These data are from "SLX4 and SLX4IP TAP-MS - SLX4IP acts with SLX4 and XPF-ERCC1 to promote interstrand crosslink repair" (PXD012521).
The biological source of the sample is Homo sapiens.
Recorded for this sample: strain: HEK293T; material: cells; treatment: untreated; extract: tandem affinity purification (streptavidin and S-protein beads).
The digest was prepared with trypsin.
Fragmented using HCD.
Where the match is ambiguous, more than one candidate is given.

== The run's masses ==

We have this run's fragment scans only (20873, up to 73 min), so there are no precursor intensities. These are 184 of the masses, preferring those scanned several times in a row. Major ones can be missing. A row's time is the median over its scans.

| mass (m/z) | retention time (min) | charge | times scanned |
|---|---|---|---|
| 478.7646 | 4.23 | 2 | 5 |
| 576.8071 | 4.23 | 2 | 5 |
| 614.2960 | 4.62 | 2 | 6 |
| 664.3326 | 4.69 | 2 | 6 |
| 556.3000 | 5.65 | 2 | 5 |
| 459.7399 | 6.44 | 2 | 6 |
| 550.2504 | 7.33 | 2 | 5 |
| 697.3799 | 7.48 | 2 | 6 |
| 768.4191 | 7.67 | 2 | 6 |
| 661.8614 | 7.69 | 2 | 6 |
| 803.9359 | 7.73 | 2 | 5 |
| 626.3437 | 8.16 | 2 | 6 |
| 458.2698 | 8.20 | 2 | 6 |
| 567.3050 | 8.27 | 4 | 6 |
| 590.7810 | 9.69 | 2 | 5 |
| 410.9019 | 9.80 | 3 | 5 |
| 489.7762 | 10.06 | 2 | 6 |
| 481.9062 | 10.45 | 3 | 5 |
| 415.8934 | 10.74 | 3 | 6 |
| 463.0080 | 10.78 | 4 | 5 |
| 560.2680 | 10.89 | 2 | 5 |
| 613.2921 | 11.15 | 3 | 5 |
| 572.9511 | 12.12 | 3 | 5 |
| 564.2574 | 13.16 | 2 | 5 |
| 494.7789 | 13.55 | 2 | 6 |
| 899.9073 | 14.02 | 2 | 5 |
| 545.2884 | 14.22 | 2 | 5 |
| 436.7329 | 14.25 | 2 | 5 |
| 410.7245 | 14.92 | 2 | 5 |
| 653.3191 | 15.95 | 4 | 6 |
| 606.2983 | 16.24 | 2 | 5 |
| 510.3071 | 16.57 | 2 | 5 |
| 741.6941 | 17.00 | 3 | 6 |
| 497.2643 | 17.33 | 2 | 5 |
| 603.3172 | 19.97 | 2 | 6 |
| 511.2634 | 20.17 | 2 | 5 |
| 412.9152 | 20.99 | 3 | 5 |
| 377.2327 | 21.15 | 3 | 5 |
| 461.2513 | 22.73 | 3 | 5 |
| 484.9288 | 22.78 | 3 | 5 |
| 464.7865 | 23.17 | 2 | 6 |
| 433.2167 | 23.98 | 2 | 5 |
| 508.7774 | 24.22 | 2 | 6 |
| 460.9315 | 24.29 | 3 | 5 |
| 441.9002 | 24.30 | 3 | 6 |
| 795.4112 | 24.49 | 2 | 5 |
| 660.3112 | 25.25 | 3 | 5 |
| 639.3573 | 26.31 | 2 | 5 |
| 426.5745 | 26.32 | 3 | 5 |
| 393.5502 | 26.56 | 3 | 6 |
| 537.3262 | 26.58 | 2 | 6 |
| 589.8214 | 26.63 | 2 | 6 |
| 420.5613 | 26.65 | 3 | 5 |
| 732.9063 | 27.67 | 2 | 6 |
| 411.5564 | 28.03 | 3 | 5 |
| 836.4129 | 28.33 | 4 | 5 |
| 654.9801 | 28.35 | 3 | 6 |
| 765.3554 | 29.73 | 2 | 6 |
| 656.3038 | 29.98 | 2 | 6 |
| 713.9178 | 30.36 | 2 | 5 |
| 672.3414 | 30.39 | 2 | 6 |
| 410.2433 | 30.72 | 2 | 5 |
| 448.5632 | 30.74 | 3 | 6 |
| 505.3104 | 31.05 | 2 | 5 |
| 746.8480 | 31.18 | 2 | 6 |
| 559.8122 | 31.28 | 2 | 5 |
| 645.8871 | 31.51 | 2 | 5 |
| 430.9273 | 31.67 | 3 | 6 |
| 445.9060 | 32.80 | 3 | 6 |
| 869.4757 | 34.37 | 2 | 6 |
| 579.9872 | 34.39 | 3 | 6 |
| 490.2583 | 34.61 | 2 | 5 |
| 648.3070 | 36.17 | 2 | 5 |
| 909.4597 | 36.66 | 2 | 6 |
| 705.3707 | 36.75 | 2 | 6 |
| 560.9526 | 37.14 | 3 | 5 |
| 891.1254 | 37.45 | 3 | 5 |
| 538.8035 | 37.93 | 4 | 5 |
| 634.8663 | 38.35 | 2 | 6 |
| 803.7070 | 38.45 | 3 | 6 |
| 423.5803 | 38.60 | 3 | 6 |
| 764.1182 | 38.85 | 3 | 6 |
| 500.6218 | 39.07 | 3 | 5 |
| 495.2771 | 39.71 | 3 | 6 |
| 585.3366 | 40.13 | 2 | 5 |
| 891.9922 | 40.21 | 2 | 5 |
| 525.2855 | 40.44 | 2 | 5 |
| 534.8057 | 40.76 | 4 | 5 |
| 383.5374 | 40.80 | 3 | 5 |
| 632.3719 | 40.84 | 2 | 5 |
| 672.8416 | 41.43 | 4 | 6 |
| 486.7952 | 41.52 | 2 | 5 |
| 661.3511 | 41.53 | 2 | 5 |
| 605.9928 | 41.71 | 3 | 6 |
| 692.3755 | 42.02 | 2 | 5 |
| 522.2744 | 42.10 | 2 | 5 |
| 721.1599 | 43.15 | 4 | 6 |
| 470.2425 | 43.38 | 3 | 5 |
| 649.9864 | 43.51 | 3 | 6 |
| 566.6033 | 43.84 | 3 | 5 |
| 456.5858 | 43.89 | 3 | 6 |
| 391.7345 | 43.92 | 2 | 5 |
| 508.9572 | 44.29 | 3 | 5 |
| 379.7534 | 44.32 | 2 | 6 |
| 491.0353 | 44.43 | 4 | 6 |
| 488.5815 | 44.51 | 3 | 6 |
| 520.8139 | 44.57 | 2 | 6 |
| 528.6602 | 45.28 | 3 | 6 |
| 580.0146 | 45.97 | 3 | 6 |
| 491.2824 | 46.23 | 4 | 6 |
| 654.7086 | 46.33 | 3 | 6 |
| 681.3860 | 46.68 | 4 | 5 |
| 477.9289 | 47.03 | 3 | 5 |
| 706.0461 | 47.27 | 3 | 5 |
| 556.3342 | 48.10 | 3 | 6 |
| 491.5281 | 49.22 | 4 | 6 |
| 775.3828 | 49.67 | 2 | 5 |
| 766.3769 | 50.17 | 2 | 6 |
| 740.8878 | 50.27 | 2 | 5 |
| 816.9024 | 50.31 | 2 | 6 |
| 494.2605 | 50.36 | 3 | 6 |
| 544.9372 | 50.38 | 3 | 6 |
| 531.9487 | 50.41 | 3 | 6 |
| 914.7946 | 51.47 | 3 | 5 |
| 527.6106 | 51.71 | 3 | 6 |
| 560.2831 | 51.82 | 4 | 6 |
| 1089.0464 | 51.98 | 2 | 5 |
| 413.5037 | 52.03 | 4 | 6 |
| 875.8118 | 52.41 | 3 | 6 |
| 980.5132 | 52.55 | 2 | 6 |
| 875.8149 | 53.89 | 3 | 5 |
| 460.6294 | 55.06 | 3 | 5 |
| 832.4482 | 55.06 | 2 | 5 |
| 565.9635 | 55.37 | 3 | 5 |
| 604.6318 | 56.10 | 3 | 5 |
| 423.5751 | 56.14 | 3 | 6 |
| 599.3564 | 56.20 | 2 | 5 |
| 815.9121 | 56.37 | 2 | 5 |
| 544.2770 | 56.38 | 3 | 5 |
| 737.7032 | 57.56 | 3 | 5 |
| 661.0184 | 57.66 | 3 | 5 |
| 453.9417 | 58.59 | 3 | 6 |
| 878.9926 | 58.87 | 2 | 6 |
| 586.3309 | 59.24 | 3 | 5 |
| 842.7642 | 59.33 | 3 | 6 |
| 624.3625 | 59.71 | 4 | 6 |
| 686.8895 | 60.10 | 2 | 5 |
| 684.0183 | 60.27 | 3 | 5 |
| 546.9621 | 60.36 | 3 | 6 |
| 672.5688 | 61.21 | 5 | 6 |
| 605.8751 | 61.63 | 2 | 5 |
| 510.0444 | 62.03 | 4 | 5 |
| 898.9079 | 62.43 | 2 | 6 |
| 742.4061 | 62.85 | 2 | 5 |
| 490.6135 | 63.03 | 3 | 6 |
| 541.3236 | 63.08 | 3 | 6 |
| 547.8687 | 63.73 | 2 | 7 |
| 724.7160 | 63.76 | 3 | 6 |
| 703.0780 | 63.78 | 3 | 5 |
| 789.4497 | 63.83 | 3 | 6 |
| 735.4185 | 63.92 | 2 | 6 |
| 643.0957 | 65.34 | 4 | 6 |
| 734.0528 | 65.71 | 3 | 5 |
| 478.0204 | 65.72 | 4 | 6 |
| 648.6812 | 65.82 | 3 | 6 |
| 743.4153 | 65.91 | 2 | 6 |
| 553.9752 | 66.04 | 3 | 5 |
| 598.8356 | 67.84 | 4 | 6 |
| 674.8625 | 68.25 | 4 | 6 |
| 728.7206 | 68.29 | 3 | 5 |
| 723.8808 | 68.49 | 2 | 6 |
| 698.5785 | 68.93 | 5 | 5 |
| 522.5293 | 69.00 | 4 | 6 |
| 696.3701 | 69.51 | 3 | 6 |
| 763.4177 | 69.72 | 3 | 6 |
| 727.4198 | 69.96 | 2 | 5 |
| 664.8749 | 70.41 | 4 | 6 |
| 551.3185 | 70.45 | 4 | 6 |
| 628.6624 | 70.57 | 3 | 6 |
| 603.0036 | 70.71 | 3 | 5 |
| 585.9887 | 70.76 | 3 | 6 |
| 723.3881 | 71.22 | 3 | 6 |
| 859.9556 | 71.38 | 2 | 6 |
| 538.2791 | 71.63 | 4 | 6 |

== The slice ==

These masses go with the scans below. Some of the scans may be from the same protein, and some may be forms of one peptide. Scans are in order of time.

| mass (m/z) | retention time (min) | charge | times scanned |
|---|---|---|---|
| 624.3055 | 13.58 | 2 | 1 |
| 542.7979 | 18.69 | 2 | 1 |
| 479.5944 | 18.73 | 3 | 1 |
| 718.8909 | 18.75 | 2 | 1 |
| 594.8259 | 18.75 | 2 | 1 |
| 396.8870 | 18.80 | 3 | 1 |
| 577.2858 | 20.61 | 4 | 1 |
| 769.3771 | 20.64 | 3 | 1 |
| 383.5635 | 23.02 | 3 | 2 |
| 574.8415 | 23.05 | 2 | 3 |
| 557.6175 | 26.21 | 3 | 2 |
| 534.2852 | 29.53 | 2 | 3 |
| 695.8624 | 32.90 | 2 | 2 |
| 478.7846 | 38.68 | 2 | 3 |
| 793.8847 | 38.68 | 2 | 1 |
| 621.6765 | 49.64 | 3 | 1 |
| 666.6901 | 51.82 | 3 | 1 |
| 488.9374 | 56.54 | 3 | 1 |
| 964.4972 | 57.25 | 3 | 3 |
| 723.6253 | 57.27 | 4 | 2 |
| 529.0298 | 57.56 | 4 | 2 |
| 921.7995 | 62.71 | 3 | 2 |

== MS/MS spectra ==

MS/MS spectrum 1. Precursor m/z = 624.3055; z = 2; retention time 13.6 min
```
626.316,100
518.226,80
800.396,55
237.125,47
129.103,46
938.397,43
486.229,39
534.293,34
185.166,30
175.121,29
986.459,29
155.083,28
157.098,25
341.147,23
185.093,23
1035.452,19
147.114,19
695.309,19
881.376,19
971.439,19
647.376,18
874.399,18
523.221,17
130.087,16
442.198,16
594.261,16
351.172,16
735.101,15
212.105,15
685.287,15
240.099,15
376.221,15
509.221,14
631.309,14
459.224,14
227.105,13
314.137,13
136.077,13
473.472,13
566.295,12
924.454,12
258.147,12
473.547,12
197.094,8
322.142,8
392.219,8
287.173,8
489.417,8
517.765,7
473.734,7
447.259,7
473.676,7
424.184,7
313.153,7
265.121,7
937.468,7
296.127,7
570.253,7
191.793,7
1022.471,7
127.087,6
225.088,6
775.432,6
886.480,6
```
Best hit: VLPGGETAGDM[Oxidation]GK 99%
Matched peaks:
| m/z | ion |
|---|---|
| 129.103 | y1-H2O |
| 130.087 | y1-NH3 |
| 147.114 | y1 |
| 185.166 | a2 |
| 212.105 | internal-PGG |
| 287.173 | y3-CH4SO |
| 341.147 | internal-PGGE |
| 351.172 | y3 |
| 442.198 | internal-PGGET |
| 459.224 | y5-CH4SO |
| 486.229 | y11-CH4SO++ |
| 509.221 | y11-H2O++ |
| 518.226 | y11++ |
| 523.221 | y5 |
| 594.261 | y6 |
| 631.309 | y7-CH4SO |
| 695.309 | y7 |
| 874.399 | y10-CH4SO |
| 881.376 | y9 |
| 938.397 | y10 |
| 1035.452 | y11 |

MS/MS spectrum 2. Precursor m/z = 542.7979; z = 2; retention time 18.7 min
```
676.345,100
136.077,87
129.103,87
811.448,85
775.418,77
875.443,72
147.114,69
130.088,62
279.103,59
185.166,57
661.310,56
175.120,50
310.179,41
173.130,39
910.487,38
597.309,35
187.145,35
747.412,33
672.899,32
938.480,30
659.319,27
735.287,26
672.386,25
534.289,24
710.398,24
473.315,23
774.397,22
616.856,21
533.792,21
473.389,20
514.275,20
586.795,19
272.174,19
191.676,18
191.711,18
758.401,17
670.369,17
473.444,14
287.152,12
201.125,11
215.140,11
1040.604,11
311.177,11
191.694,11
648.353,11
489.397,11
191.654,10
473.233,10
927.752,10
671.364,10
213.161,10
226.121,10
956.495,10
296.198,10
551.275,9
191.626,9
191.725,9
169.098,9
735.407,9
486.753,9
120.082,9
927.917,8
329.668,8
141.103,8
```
Best hit: QYRVEVYK 85%; other 15%
Matched peaks:
| m/z | ion |
|---|---|
| 129.103 | y1-H2O |
| 130.088 | y1-NH3 |
| 136.077 | imm(Y) |
| 147.114 | y1 |
| 310.179 | y2 |
| 329.668 | b5-H2O++ |
| 533.792 | p-H2O++ |
| 534.289 | p-NH3++ |
| 648.353 | a5 |
| 659.319 | b5-NH3 |
| 676.345 | b5 |
| 775.418 | b6 |
| 910.487 | a7 |
| 938.480 | b7 |

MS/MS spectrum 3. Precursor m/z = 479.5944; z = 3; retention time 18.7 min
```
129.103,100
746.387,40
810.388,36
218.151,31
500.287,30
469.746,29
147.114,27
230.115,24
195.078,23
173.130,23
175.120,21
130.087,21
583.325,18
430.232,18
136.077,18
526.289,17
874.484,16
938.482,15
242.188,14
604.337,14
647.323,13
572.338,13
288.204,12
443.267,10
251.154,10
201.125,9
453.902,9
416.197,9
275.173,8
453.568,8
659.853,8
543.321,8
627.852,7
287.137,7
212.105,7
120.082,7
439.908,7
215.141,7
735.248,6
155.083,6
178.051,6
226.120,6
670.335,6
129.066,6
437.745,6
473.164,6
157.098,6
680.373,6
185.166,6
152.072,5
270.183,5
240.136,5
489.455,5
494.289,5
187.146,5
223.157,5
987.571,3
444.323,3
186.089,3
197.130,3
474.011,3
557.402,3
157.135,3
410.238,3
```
Best hit: TQGVIKYM[Oxidation]GPAGAK 99%
Matched peaks:
| m/z | ion |
|---|---|
| 129.103 | y1-H2O |
| 130.087 | y1-NH3 |
| 136.077 | imm(Y) |
| 147.114 | y1 |
| 201.125 | y2-NH3 |
| 212.105 | b2-H2O |
| 218.151 | y2 |
| 226.120 | internal-GPA |
| 230.115 | b2 |
| 270.183 | internal-GVI |
| 275.173 | y3 |
| 287.137 | b3 |
| 437.745 | y9-CH4SO++ |
| 443.267 | y5 |
| 469.746 | y9++ |
| 494.289 | y10-CH4SO++ |
| 500.287 | y6 |
| 526.289 | y10++ |
| 572.338 | y12-CH4SO++ |
| 583.325 | y7-CH4SO |
| 604.337 | y12++ |
| 647.323 | y7 |
| 659.853 | y13-NH3++ |
| 746.387 | y8-CH4SO |
| 810.388 | y8 |
| 874.484 | y9-CH4SO |
| 938.482 | y9 |
| 987.571 | y10-CH4SO |

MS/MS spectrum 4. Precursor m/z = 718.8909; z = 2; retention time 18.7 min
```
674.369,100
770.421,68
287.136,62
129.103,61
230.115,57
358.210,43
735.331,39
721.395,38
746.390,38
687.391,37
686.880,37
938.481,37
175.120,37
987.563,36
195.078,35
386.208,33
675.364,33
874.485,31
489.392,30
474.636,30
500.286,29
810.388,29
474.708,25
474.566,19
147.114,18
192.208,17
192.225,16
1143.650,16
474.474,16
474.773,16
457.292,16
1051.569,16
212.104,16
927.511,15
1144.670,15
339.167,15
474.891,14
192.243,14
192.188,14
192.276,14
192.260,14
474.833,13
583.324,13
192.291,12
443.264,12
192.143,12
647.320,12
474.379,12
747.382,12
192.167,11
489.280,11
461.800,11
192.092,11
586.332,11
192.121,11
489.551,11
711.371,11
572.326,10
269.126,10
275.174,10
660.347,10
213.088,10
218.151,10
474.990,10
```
The same neutral mass as scan 3, at another charge and at about the same time. Shared peaks include scan 3's y1, y2, y3, y5, y6, y7, y8 and y9.
Best hit: TQGVIKYM[Oxidation]GPAGAK 99%
Matched peaks:
| m/z | ion |
|---|---|
| 129.103 | y1-H2O |
| 147.114 | y1 |
| 212.104 | b2-H2O |
| 213.088 | b2-NH3 |
| 218.151 | y2 |
| 230.115 | b2 |
| 269.126 | b3-H2O |
| 275.174 | y3 |
| 287.136 | b3 |
| 358.210 | a4 |
| 386.208 | b4 |
| 443.264 | y5 |
| 500.286 | y6 |
| 583.324 | y7-CH4SO |
| 647.320 | y7 |
| 746.390 | y8-CH4SO |
| 810.388 | y8 |
| 874.485 | y9-CH4SO |
| 938.481 | y9 |
| 987.563 | y10-CH4SO |
| 1051.569 | y10 |

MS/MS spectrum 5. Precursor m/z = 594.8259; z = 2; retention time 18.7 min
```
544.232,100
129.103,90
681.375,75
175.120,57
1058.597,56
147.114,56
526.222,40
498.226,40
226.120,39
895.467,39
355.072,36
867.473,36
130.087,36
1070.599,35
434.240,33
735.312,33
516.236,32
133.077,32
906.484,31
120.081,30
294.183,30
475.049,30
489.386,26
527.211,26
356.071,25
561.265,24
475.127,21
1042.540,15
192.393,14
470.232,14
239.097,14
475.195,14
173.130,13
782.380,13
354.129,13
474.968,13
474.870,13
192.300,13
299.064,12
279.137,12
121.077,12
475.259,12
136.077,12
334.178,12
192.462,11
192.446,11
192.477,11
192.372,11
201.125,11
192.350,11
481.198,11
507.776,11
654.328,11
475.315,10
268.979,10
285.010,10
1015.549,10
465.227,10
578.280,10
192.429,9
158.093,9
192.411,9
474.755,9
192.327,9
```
Best hit: [Gln->pyro-Glu]-QKREEQLFK 99%
Matched peaks:
| m/z | ion |
|---|---|
| 120.081 | imm(F) |
| 129.103 | y1-H2O |
| 130.087 | y1-NH3 |
| 147.114 | y1 |
| 294.183 | y2 |
| 475.259 | y7++ |
| 654.328 | b5 |
| 782.380 | b6 |
| 867.473 | a7 |
| 895.467 | b7 |
| 1042.540 | b8 |

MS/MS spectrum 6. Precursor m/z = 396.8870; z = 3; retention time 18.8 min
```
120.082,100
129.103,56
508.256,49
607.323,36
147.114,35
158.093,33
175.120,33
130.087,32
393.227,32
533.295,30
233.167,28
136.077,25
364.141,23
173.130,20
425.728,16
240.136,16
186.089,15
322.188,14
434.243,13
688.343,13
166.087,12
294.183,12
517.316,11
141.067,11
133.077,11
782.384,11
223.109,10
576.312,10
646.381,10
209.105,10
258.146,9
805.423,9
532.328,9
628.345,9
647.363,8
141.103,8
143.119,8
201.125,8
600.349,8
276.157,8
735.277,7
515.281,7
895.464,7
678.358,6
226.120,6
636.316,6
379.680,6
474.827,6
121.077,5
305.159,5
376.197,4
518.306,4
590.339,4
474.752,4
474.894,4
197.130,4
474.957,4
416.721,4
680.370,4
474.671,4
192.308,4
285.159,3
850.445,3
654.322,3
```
The same neutral mass as scan 5, at another charge and at about the same time. The peaks in common include scan 5's b5, b6, b7, y1 and y2.
Best hit: [Gln->pyro-Glu]-QKREEQLFK 99%
Matched peaks:
| m/z | ion |
|---|---|
| 120.082 | imm(F) |
| 129.103 | y1-H2O |
| 130.087 | y1-NH3 |
| 147.114 | y1 |
| 223.109 | b2-NH3 |
| 240.136 | b2 |
| 294.183 | y2 |
| 508.256 | b4-NH3 |
| 517.316 | y4-H2O |
| 518.306 | y4-NH3 |
| 636.316 | b5-H2O |
| 654.322 | b5 |
| 782.384 | b6 |
| 895.464 | b7 |

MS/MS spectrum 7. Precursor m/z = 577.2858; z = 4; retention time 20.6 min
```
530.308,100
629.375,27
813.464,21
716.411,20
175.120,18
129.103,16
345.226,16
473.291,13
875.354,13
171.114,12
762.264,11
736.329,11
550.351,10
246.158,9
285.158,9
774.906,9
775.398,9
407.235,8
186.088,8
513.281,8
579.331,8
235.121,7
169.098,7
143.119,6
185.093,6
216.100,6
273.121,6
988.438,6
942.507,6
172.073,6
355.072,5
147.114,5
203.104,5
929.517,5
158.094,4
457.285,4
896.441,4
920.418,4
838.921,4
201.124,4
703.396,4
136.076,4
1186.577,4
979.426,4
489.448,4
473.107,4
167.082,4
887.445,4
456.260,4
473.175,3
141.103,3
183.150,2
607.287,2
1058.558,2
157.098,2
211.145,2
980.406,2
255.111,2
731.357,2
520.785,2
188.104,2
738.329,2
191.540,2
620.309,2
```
Best hit: IGNTEDGAPHKEDEPSVGQVAR 99%
Matched peaks:
| m/z | ion |
|---|---|
| 129.103 | internal-VG-CO |
| 141.103 | internal-AP-CO |
| 143.119 | a2 |
| 157.098 | internal-VG |
| 158.094 | y1-NH3 |
| 167.082 | internal-PS-H2O |
| 169.098 | internal-AP |
| 171.114 | b2 |
| 172.073 | internal-GN |
| 175.120 | y1 |
| 185.093 | internal-PS |
| 186.088 | internal-GQ |
| 188.104 | internal-NT-CO |
| 216.100 | internal-NT |
| 235.121 | internal-PH |
| 246.158 | y2 |
| 255.111 | internal-GNT-H2O |
| 273.121 | internal-GNT |
| 285.158 | b3 |
| 345.226 | y3 |
| 407.235 | y8++ |
| 456.260 | y4-NH3 |
| 473.291 | y4 |
| 513.281 | y5-NH3 |
| 530.308 | y5 |
| 607.287 | internal-PHKED |
| 629.375 | y6 |
| 716.411 | y7 |
| 736.329 | internal-PHKEDE |
| 738.329 | b14-H2O++ |
| 813.464 | y8 |
| 838.921 | y16++ |
| 896.441 | y17++ |
| 942.507 | y9 |
| 1186.577 | y11 |

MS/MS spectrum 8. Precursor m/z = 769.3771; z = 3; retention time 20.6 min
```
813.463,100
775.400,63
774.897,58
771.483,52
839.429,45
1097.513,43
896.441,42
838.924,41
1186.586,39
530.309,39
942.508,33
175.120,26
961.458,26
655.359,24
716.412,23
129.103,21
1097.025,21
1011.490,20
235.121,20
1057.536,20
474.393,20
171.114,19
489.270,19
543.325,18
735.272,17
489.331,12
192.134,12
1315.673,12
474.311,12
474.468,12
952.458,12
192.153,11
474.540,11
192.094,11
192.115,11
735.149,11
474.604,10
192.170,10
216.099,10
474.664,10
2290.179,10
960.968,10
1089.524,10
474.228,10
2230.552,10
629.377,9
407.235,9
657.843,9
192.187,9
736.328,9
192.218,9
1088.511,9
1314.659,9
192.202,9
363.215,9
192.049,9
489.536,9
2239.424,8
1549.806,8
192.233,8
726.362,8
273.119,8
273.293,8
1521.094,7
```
Same neutral mass as scan 7, at another charge and at about the same time. Recurring here: that scan's y6, y7, y8, y8++, y9, y11, y16++ and y17++.
Best hit: IGNTEDGAPHKEDEPSVGQVAR 99%
Matched peaks:
| m/z | ion |
|---|---|
| 171.114 | b2 |
| 175.120 | y1 |
| 216.099 | internal-NT |
| 235.121 | internal-PH |
| 363.215 | internal-PHK |
| 407.235 | y8++ |
| 530.309 | y5 |
| 629.377 | y6 |
| 657.843 | y12++ |
| 716.412 | y7 |
| 726.362 | y13++ |
| 736.328 | internal-PHKEDE |
| 774.897 | y14++ |
| 775.400 | y14++ isotope |
| 813.463 | y8 |
| 838.924 | y16++ |
| 839.429 | y16++ isotope |
| 896.441 | y17++ |
| 942.508 | y9 |
| 952.458 | y18-NH3++ |
| 960.968 | y18++ |
| 1011.490 | y19++ |
| 1057.536 | y10 |
| 1088.511 | y21-NH3++ |
| 1097.025 | y21++ |
| 1186.586 | y11 |
| 1314.659 | y12 |
| 1315.673 | y12 isotope |

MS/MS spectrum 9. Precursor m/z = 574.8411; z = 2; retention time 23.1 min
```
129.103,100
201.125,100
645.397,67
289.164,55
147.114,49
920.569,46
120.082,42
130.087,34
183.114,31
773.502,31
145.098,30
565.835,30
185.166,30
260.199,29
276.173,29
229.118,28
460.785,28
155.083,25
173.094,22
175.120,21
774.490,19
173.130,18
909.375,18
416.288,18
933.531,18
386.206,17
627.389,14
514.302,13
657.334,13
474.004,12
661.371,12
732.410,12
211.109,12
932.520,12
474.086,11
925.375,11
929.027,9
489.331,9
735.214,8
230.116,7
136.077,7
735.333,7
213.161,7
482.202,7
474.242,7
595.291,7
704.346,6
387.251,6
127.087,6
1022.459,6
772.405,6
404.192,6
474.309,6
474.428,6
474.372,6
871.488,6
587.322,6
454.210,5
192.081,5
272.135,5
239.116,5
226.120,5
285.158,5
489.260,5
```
Best hit: EVFKTQGVIK 99%
Matched peaks:
| m/z | ion |
|---|---|
| 120.082 | imm(F) |
| 129.103 | y1-H2O |
| 130.087 | y1-NH3 |
| 147.114 | y1 |
| 185.166 | internal-VI-CO |
| 201.125 | a2 |
| 211.109 | b2-H2O |
| 213.161 | internal-VI |
| 229.118 | b2 |
| 230.116 | internal-TQ |
| 260.199 | y2 |
| 276.173 | internal-FK |
| 285.158 | internal-QGV |
| 386.206 | internal-TQGV |
| 387.251 | y7++ |
| 416.288 | y4 |
| 460.785 | y8++ |
| 565.835 | p-H2O++ |
| 587.322 | b5-H2O |
| 627.389 | y6-H2O |
| 645.397 | y6 |
| 772.405 | b7-H2O |
| 773.502 | y7 |
| 920.569 | y8 |

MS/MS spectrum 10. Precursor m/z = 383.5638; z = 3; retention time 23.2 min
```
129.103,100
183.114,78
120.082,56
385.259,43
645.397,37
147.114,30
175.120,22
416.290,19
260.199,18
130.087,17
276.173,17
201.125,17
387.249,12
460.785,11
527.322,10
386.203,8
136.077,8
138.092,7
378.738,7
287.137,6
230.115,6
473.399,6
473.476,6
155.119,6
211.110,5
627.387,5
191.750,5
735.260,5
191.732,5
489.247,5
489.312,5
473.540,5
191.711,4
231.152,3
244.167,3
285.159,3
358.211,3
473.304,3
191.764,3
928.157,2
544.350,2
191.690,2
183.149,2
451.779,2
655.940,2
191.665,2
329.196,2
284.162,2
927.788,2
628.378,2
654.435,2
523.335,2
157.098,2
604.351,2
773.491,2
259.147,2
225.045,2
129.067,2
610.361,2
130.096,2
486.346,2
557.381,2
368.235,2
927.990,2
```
The same neutral mass as scan 9, at another charge and at about the same time. Recurring here: that scan's y1, y2, y4, y6, y7, y7++ and y8++.
Best hit: EVFKTQGVIK 99%
Matched peaks:
| m/z | ion |
|---|---|
| 120.082 | imm(F) |
| 129.103 | y1-H2O |
| 130.087 | y1-NH3 |
| 147.114 | y1 |
| 201.125 | a2 |
| 211.110 | b2-H2O |
| 260.199 | y2 |
| 285.159 | internal-QGV |
| 287.137 | internal-TQG |
| 358.211 | internal-KTQ |
| 378.738 | y7-NH3++ |
| 386.203 | internal-TQGV |
| 387.249 | y7++ |
| 416.290 | y4 |
| 451.779 | y8-H2O++ |
| 460.785 | y8++ |
| 527.322 | y5-NH3 |
| 544.350 | y5 |
| 627.387 | y6-H2O |
| 628.378 | y6-NH3 |
| 645.397 | y6 |
| 773.491 | y7 |

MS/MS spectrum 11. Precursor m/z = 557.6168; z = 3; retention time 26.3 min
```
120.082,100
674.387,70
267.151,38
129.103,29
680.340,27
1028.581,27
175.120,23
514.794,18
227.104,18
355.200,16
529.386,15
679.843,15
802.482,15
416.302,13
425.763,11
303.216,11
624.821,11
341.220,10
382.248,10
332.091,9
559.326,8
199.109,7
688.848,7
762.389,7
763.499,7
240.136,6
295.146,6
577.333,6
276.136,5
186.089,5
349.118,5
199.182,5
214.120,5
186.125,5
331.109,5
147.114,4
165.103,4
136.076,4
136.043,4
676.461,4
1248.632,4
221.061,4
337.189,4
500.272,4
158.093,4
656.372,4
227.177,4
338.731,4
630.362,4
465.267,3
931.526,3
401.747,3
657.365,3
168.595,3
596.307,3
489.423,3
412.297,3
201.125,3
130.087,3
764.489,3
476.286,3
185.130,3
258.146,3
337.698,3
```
Best hit: FFQGM[Dioxidation]PEKPTTTVR 90%
Matched peaks:
| m/z | ion |
|---|---|
| 120.082 | imm(F) |
| 158.093 | y1-NH3 |
| 175.120 | y1 |
| 186.089 | internal-QG |
| 199.109 | internal-PT |
| 201.125 | internal-TV |
| 221.061 | internal-GM[Dioxidation] |
| 227.104 | internal-PE |
| 240.136 | internal-EK-H2O |
| 258.146 | internal-EK |
| 267.151 | a2 |
| 276.136 | internal-FQ |
| 295.146 | b2 |
| 337.189 | internal-PEK-H2O |
| 337.698 | y6++ |
| 349.118 | internal-QGM[Dioxidation] |
| 355.200 | internal-PEK |
| 401.747 | y7++ |
| 476.286 | y4 |
| 500.272 | internal-PTTTV |
| 514.794 | y9++ |
| 559.326 | y5-H2O |
| 577.333 | y5 |
| 596.307 | y10++ |
| 624.821 | y11++ |
| 656.372 | y6-H2O |
| 657.365 | y6-NH3 |
| 674.387 | y6 |
| 679.843 | y12-H2O++ |
| 680.340 | y12-NH3++ |
| 688.848 | y12++ |
| 762.389 | y13++ |
| 802.482 | y7 |
| 931.526 | y8 |
| 1028.581 | y9 |
| 1248.632 | y11 |

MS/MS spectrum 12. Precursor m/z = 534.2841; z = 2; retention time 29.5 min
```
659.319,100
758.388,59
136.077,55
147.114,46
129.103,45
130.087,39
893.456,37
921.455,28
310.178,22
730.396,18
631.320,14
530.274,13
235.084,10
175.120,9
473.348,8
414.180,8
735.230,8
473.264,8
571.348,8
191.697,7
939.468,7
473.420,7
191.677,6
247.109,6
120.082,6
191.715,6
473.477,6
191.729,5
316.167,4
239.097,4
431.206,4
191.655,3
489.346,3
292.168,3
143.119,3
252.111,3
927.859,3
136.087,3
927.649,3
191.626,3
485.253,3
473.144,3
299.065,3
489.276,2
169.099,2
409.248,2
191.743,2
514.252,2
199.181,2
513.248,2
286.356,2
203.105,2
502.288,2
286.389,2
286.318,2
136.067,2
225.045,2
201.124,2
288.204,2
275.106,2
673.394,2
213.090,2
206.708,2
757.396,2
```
Compared with scan 2, this peptide measures about 17.03 Da lighter. Shared peaks include that scan's y1 and y2. Moved by the same mass: scan 2's b5 to 659.319, b6 to 758.388, b7 to 921.455.
Best hit: [Gln->pyro-Glu]-QYRVEVYK 99%
Matched peaks:
| m/z | ion |
|---|---|
| 129.103 | y1-H2O |
| 130.087 | y1-NH3 |
| 136.077 | imm(Y) |
| 147.114 | y1 |
| 247.109 | a2 |
| 275.106 | b2 |
| 292.168 | y2-H2O |
| 310.178 | y2 |
| 409.248 | y3 |
| 414.180 | b3-NH3 |
| 431.206 | b3 |
| 513.248 | b4-NH3 |
| 530.274 | b4 |
| 631.320 | a5 |
| 659.319 | b5 |
| 730.396 | a6 |
| 758.388 | b6 |
| 893.456 | a7 |
| 921.455 | b7 |

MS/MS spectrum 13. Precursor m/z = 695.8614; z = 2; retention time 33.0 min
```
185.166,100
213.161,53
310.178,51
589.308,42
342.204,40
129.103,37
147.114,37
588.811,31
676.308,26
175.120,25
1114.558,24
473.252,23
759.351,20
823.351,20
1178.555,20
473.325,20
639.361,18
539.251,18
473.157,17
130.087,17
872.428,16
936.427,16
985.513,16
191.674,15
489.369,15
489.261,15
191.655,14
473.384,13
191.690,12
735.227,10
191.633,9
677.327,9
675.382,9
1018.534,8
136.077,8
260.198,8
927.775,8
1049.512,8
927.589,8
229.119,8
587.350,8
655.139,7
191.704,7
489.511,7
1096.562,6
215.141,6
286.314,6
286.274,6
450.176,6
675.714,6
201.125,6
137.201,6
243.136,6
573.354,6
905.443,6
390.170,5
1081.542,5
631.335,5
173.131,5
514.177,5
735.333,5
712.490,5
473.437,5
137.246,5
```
Best hit: LVELLM[Oxidation]HNDYK 99%
Matched peaks:
| m/z | ion |
|---|---|
| 129.103 | y1-H2O |
| 130.087 | y1-NH3 |
| 136.077 | imm(Y) |
| 147.114 | y1 |
| 185.166 | a2 |
| 201.125 | internal-VE-CO |
| 213.161 | b2 |
| 215.141 | internal-EL-CO |
| 229.119 | internal-VE |
| 243.136 | internal-EL |
| 310.178 | y2 |
| 342.204 | b3 |
| 514.177 | internal-M[Oxidation]HND |
| 539.251 | y4 |
| 676.308 | y5 |
| 759.351 | y6-CH4SO |
| 823.351 | y6 |
| 872.428 | y7-CH4SO |
| 936.427 | y7 |
| 985.513 | y8-CH4SO |
| 1049.512 | y8 |
| 1081.542 | b9 |
| 1114.558 | y9-CH4SO |
| 1178.555 | y9 |

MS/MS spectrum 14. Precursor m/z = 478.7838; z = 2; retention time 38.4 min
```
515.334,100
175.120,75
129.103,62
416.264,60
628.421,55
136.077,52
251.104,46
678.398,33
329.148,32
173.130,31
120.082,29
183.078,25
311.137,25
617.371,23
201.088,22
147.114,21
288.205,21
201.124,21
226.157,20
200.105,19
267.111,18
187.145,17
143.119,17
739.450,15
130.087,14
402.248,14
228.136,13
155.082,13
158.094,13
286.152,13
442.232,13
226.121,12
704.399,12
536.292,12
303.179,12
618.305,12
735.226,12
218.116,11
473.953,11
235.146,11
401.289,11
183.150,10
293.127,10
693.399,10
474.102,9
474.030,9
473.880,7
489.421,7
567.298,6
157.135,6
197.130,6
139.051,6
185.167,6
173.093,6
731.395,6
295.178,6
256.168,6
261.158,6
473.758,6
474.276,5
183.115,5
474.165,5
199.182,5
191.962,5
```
Best hit: no confident match

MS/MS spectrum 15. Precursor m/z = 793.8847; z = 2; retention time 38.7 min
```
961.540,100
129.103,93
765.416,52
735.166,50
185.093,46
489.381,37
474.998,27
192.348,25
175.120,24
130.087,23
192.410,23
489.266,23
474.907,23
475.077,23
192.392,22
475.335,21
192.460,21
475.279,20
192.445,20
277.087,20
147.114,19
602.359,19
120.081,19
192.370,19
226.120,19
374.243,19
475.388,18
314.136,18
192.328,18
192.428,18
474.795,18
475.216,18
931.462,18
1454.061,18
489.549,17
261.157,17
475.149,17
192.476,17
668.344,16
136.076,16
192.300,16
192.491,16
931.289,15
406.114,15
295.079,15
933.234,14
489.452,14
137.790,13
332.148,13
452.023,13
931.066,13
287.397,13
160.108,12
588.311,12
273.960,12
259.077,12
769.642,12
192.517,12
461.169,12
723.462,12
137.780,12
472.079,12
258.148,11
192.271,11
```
Best hit: TTEM[Oxidation]M[Oxidation]PVYLDLNK 99%
Matched peaks:
| m/z | ion |
|---|---|
| 129.103 | y1-H2O |
| 130.087 | y1-NH3 |
| 136.076 | imm(Y) |
| 147.114 | y1 |
| 185.093 | b2-H2O |
| 261.157 | y2 |
| 314.136 | b3-H2O |
| 332.148 | b3 |
| 374.243 | y3 |
| 461.169 | b4-H2O |
| 489.266 | y4 |
| 588.311 | internal-PVYLD |
| 602.359 | y5 |
| 765.416 | y6 |
| 961.540 | y8 |

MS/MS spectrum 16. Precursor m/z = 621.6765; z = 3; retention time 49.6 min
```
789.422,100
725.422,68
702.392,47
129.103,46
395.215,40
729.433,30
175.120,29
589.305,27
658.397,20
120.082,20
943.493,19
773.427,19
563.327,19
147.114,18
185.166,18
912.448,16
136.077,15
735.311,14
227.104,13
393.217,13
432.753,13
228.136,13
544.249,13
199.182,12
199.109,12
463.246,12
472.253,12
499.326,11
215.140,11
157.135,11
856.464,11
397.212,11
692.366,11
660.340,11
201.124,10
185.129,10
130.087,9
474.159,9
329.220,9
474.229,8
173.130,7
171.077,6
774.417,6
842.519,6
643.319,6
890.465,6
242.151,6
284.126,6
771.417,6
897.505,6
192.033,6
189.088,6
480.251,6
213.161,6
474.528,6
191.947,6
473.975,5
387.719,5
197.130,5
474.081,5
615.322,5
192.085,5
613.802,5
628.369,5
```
Best hit: KEM[Oxidation]ALLATSLPEGIM[Oxidation]VK 99%
Matched peaks:
| m/z | ion |
|---|---|
| 129.103 | y1-H2O |
| 130.087 | y1-NH3 |
| 147.114 | y1 |
| 284.126 | internal-PEG |
| 329.220 | y3-CH4SO |
| 393.217 | y3 |
| 395.215 | y7++ |
| 397.212 | internal-LPEG |
| 472.253 | b9-H2O++ |
| 499.326 | y5-CH4SO |
| 544.249 | internal-PEGIM[Oxidation] |
| 563.327 | y5 |
| 589.305 | b5 |
| 628.369 | y6-CH4SO |
| 643.319 | internal-PEGIM[Oxidation]V |
| 692.366 | y6 |
| 702.392 | b6 |
| 725.422 | y7-CH4SO |
| 771.417 | y7-H2O |
| 773.427 | b7 |
| 789.422 | y7 |
| 856.464 | b8-H2O |
| 897.505 | b9-CH4SO |
| 943.493 | b9-H2O |

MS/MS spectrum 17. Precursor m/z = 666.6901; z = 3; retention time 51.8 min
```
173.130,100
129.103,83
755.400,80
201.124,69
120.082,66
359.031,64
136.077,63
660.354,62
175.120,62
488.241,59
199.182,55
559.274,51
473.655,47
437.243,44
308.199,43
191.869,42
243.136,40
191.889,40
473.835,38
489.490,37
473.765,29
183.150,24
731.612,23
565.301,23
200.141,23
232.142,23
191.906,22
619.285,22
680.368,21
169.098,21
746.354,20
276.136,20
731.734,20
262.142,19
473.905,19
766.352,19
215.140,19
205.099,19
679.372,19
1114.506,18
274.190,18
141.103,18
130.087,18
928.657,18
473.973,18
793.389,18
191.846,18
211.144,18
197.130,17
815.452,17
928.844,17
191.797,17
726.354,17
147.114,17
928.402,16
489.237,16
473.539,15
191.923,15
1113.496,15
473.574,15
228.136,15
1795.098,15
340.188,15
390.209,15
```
Best hit: IEEPPIPPLEQPVAPEDK 90%
Matched peaks:
| m/z | ion |
|---|---|
| 129.103 | y1-H2O |
| 130.087 | y1-NH3 |
| 147.114 | y1 |
| 215.140 | a2 |
| 243.136 | b2 |
| 262.142 | y2 |
| 488.241 | y4 |
| 559.274 | y5 |
| 660.354 | y12++ |
| 679.372 | b6 |
| 755.400 | y7 |

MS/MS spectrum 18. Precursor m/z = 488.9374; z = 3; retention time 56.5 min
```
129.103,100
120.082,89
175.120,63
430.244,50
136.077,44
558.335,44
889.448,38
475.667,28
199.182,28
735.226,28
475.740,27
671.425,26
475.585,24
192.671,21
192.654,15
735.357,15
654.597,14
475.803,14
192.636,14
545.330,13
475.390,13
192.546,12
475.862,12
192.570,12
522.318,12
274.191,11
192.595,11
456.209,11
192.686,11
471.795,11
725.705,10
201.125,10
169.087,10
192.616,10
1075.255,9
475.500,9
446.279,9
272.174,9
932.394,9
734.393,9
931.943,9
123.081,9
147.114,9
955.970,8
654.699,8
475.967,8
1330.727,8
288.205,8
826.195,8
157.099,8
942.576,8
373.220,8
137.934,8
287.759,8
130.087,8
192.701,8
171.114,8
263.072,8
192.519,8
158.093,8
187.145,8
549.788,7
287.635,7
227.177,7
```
Best hit: M[Oxidation]DLFSALIKGPTR 99%
Matched peaks:
| m/z | ion |
|---|---|
| 120.082 | imm(F) |
| 158.093 | y1-NH3 |
| 175.120 | y1 |
| 263.072 | b2 |
| 373.220 | y3 |
| 430.244 | y4 |
| 471.795 | y9++ |
| 545.330 | y10++ |
| 558.335 | y5 |
| 671.425 | y6 |
| 889.448 | b8-H2O |
| 942.576 | y9 |

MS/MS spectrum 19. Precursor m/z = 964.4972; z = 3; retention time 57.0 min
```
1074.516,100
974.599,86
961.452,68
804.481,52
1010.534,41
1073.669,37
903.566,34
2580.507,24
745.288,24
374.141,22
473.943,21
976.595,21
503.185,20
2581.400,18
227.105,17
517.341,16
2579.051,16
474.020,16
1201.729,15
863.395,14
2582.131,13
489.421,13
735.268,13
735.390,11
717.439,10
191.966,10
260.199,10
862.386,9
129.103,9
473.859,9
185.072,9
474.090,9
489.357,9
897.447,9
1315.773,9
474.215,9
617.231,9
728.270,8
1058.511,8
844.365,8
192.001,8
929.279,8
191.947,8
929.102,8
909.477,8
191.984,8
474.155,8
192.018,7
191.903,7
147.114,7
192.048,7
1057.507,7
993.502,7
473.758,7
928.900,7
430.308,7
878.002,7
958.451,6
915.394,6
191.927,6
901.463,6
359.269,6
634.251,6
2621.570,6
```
Best hit: KGEQM[Oxidation]NSAVLPEM[Oxidation]ENQVAVSSLSAVIK 99%
Matched peaks:
| m/z | ion |
|---|---|
| 129.103 | y1-H2O |
| 147.114 | y1 |
| 227.105 | internal-PE |
| 260.199 | y2 |
| 359.269 | y3 |
| 374.141 | internal-PEM[Oxidation] |
| 430.308 | y4 |
| 503.185 | internal-PEM[Oxidation]E |
| 517.341 | y5 |
| 617.231 | internal-PEM[Oxidation]EN |
| 745.288 | internal-PEM[Oxidation]ENQ |
| 804.481 | y8 |
| 844.365 | b8-H2O |
| 862.386 | b8 |
| 897.447 | b9-CH4SO |
| 903.566 | y9 |
| 909.477 | y17++ |
| 961.452 | b9 |
| 974.599 | y10 |
| 1010.534 | b10-CH4SO |
| 1057.507 | b10-NH3 |
| 1058.511 | b10-NH3 isotope |
| 1073.669 | y11 |
| 1201.729 | y12 |
| 1315.773 | y13 |

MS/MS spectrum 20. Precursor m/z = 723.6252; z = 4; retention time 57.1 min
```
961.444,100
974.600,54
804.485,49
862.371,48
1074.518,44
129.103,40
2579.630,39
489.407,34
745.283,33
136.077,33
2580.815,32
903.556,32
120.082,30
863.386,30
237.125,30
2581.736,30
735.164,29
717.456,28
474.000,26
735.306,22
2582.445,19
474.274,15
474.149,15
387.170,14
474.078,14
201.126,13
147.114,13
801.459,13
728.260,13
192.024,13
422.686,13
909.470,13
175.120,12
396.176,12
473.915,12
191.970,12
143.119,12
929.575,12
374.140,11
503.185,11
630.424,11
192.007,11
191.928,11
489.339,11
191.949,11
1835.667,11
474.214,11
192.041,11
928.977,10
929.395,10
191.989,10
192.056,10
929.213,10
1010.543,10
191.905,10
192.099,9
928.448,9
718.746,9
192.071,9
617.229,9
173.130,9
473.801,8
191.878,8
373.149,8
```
Same neutral mass as scan 19, at another charge and at about the same time. Shared peaks include scan 19's b8, b9, y1, y8, y9, y10 and y17++.
Best hit: KGEQM[Oxidation]NSAVLPEM[Oxidation]ENQVAVSSLSAVIK 90%
Matched peaks:
| m/z | ion |
|---|---|
| 129.103 | y1-H2O |
| 147.114 | y1 |
| 374.140 | internal-PEM[Oxidation] |
| 387.170 | b7-H2O++ |
| 396.176 | b7++ |
| 422.686 | b8-H2O++ |
| 503.185 | internal-PEM[Oxidation]E |
| 617.229 | internal-PEM[Oxidation]EN |
| 630.424 | y6 |
| 717.456 | y7 |
| 745.283 | internal-PEM[Oxidation]ENQ |
| 804.485 | y8 |
| 862.371 | b8 |
| 903.556 | y9 |
| 909.470 | y17++ |
| 961.444 | b9 |
| 974.600 | y10 |
| 1074.518 | b10 |

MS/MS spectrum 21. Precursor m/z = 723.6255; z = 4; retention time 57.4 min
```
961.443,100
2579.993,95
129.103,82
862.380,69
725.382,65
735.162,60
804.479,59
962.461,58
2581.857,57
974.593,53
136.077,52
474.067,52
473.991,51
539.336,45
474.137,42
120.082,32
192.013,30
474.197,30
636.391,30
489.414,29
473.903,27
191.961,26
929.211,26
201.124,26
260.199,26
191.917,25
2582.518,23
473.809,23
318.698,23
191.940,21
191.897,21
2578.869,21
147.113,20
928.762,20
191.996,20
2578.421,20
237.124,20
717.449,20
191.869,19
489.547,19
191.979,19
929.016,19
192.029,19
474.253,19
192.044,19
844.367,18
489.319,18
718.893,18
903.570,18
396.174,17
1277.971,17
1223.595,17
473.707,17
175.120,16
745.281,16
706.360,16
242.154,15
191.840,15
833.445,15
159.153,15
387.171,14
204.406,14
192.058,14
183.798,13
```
The same precursor as scan 20 and at about the same time. Shared peaks include scan 20's b7++, b8, b9, y1, y7, y8 and y10.
Best hit: KGEQM[Oxidation]NSAVLPEM[Oxidation]ENQVAVSSLSAVIK 90%
Matched peaks:
| m/z | ion |
|---|---|
| 129.103 | y1-H2O |
| 147.113 | y1 |
| 260.199 | y2 |
| 387.171 | b7-H2O++ |
| 396.174 | b7++ |
| 717.449 | y7 |
| 745.281 | internal-PEM[Oxidation]ENQ |
| 804.479 | y8 |
| 844.367 | b8-H2O |
| 862.380 | b8 |
| 961.443 | b9 |
| 974.593 | y10 |

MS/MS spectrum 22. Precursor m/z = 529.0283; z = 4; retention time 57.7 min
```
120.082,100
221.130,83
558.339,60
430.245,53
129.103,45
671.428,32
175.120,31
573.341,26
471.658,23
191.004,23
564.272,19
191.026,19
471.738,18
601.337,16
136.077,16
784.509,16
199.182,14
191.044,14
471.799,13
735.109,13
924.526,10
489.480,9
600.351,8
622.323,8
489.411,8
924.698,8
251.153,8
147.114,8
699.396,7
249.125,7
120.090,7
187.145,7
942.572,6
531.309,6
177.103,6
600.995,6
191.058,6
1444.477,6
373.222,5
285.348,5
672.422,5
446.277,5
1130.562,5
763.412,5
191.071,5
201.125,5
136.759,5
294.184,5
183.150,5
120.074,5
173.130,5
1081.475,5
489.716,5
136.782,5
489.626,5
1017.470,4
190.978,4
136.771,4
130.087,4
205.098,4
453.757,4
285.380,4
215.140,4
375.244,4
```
Compared with scan 18, this peptide measures about 648.29 Da heavier. Shared peaks include that scan's y1, y3, y4, y5, y6, y9 and y9++.
Best hit: TFEDRM[Oxidation]DLFSALIKGPTR 90%
Matched peaks:
| m/z | ion |
|---|---|
| 120.082 | imm(F) |
| 175.120 | y1 |
| 221.130 | a2 |
| 249.125 | b2 |
| 373.222 | y3 |
| 430.245 | y4 |
| 471.799 | y9++ |
| 558.339 | y5 |
| 622.323 | y16+++ |
| 671.428 | y6 |
| 784.509 | y7 |
| 942.572 | y9 |

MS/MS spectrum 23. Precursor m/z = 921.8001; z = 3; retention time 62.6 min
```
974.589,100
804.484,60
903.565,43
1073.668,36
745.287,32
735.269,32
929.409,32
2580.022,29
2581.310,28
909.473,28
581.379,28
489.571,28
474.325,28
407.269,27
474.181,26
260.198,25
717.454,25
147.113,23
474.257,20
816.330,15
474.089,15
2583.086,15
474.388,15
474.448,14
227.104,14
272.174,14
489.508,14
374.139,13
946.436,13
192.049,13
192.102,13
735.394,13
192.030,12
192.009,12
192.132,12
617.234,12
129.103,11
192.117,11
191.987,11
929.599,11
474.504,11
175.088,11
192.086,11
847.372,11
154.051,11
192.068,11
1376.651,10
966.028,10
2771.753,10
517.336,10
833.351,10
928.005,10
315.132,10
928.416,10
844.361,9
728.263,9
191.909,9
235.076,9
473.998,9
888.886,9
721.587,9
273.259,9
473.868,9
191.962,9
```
Relative to scan 19, this peptide measures about 128.09 Da lighter. The peaks in common include scan 19's y1, y2, y5, y8, y9, y10, y11 and y17++. Shifted by that mass: scan 19's b9 to 833.351 (b8 here).
Best hit: GEQM[Oxidation]NSAVLPEM[Oxidation]ENQVAVSSLSAVIK 90%
Matched peaks:
| m/z | ion |
|---|---|
| 129.103 | y1-H2O |
| 147.113 | y1 |
| 260.198 | y2 |
| 315.132 | b3 |
| 374.139 | internal-PEM[Oxidation] |
| 517.336 | y5 |
| 717.454 | y7 |
| 745.287 | internal-PEM[Oxidation]ENQ |
| 804.484 | y8 |
| 816.330 | b8-NH3 |
| 833.351 | b8 |
| 903.565 | y9 |
| 909.473 | y17++ |
| 928.416 | b9-H2O |
| 929.409 | b9-NH3 |
| 946.436 | b9 |
| 966.028 | y18++ |
| 974.589 | y10 |
| 1073.668 | y11 |

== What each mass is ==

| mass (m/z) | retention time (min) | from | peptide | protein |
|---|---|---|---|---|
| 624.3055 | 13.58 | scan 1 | VLPGGETAGDM[Oxidation]GK | MSH2 |
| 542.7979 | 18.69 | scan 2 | QYRVEVYK | MSH2 |
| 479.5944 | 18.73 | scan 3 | TQGVIKYM[Oxidation]GPAGAK | MSH2 |
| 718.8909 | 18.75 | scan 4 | TQGVIKYM[Oxidation]GPAGAK | MSH2 |
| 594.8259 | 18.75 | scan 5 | [Gln->pyro-Glu]-QKREEQLFK | KPNA1 (or a close relative) |
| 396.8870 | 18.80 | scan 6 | [Gln->pyro-Glu]-QKREEQLFK | KPNA1 (or a close relative) |
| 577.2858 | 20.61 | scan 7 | IGNTEDGAPHKEDEPSVGQVAR | UBE2O |
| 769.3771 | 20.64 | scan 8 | IGNTEDGAPHKEDEPSVGQVAR | UBE2O |
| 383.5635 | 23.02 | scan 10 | EVFKTQGVIK | MSH2 |
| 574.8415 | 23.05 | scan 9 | EVFKTQGVIK | MSH2 |
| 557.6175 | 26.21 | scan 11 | FFQGM[Dioxidation]PEKPTTTVR | MSH2 |
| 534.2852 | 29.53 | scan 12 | [Gln->pyro-Glu]-QYRVEVYK | MSH2 |
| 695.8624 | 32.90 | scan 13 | LVELLM[Oxidation]HNDYK | KPNA1 (or a close relative) |
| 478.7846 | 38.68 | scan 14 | unknown | - |
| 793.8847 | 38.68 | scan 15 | TTEM[Oxidation]M[Oxidation]PVYLDLNK | HERC5 |
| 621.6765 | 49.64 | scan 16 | KEM[Oxidation]ALLATSLPEGIM[Oxidation]VK | UBE2O |
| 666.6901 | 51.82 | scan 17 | IEEPPIPPLEQPVAPEDK | UBE2O |
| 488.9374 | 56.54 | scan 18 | M[Oxidation]DLFSALIKGPTR | UBE2O |
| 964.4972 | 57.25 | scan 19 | KGEQM[Oxidation]NSAVLPEM[Oxidation]ENQVAVSSLSAVIK | MSH2 |
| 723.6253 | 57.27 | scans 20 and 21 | KGEQM[Oxidation]NSAVLPEM[Oxidation]ENQVAVSSLSAVIK | MSH2 |
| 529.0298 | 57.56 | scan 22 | TFEDRM[Oxidation]DLFSALIKGPTR | UBE2O |
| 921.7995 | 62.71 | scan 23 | GEQM[Oxidation]NSAVLPEM[Oxidation]ENQVAVSSLSAVIK | MSH2 |

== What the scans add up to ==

- Scans 1, 2, 3, 4, 9, 10, 11, 12, 19, 20, 21 and 23: 7 peptides of DNA mismatch repair protein Msh2 (MSH2, P43246). These scans cover residues 22-35, 56-73, 97-104, 200-212 and 249-275 of its 934 residues.
- Scans 5, 6 and 13: 2 peptides of Importin subunit alpha-5 (KPNA1, P52294). These scans cover residues 38-46 and 301-311 of its 538 residues. Each could also come from a close relative.
- Scans 7, 8, 16, 17, 18 and 22: 5 peptides of (E3-independent) E2 ubiquitin-conjugating enzyme (UBE2O, Q9C0C9). These scans cover residues 662-683, 755-772 and 960-994 of its 1292 residues.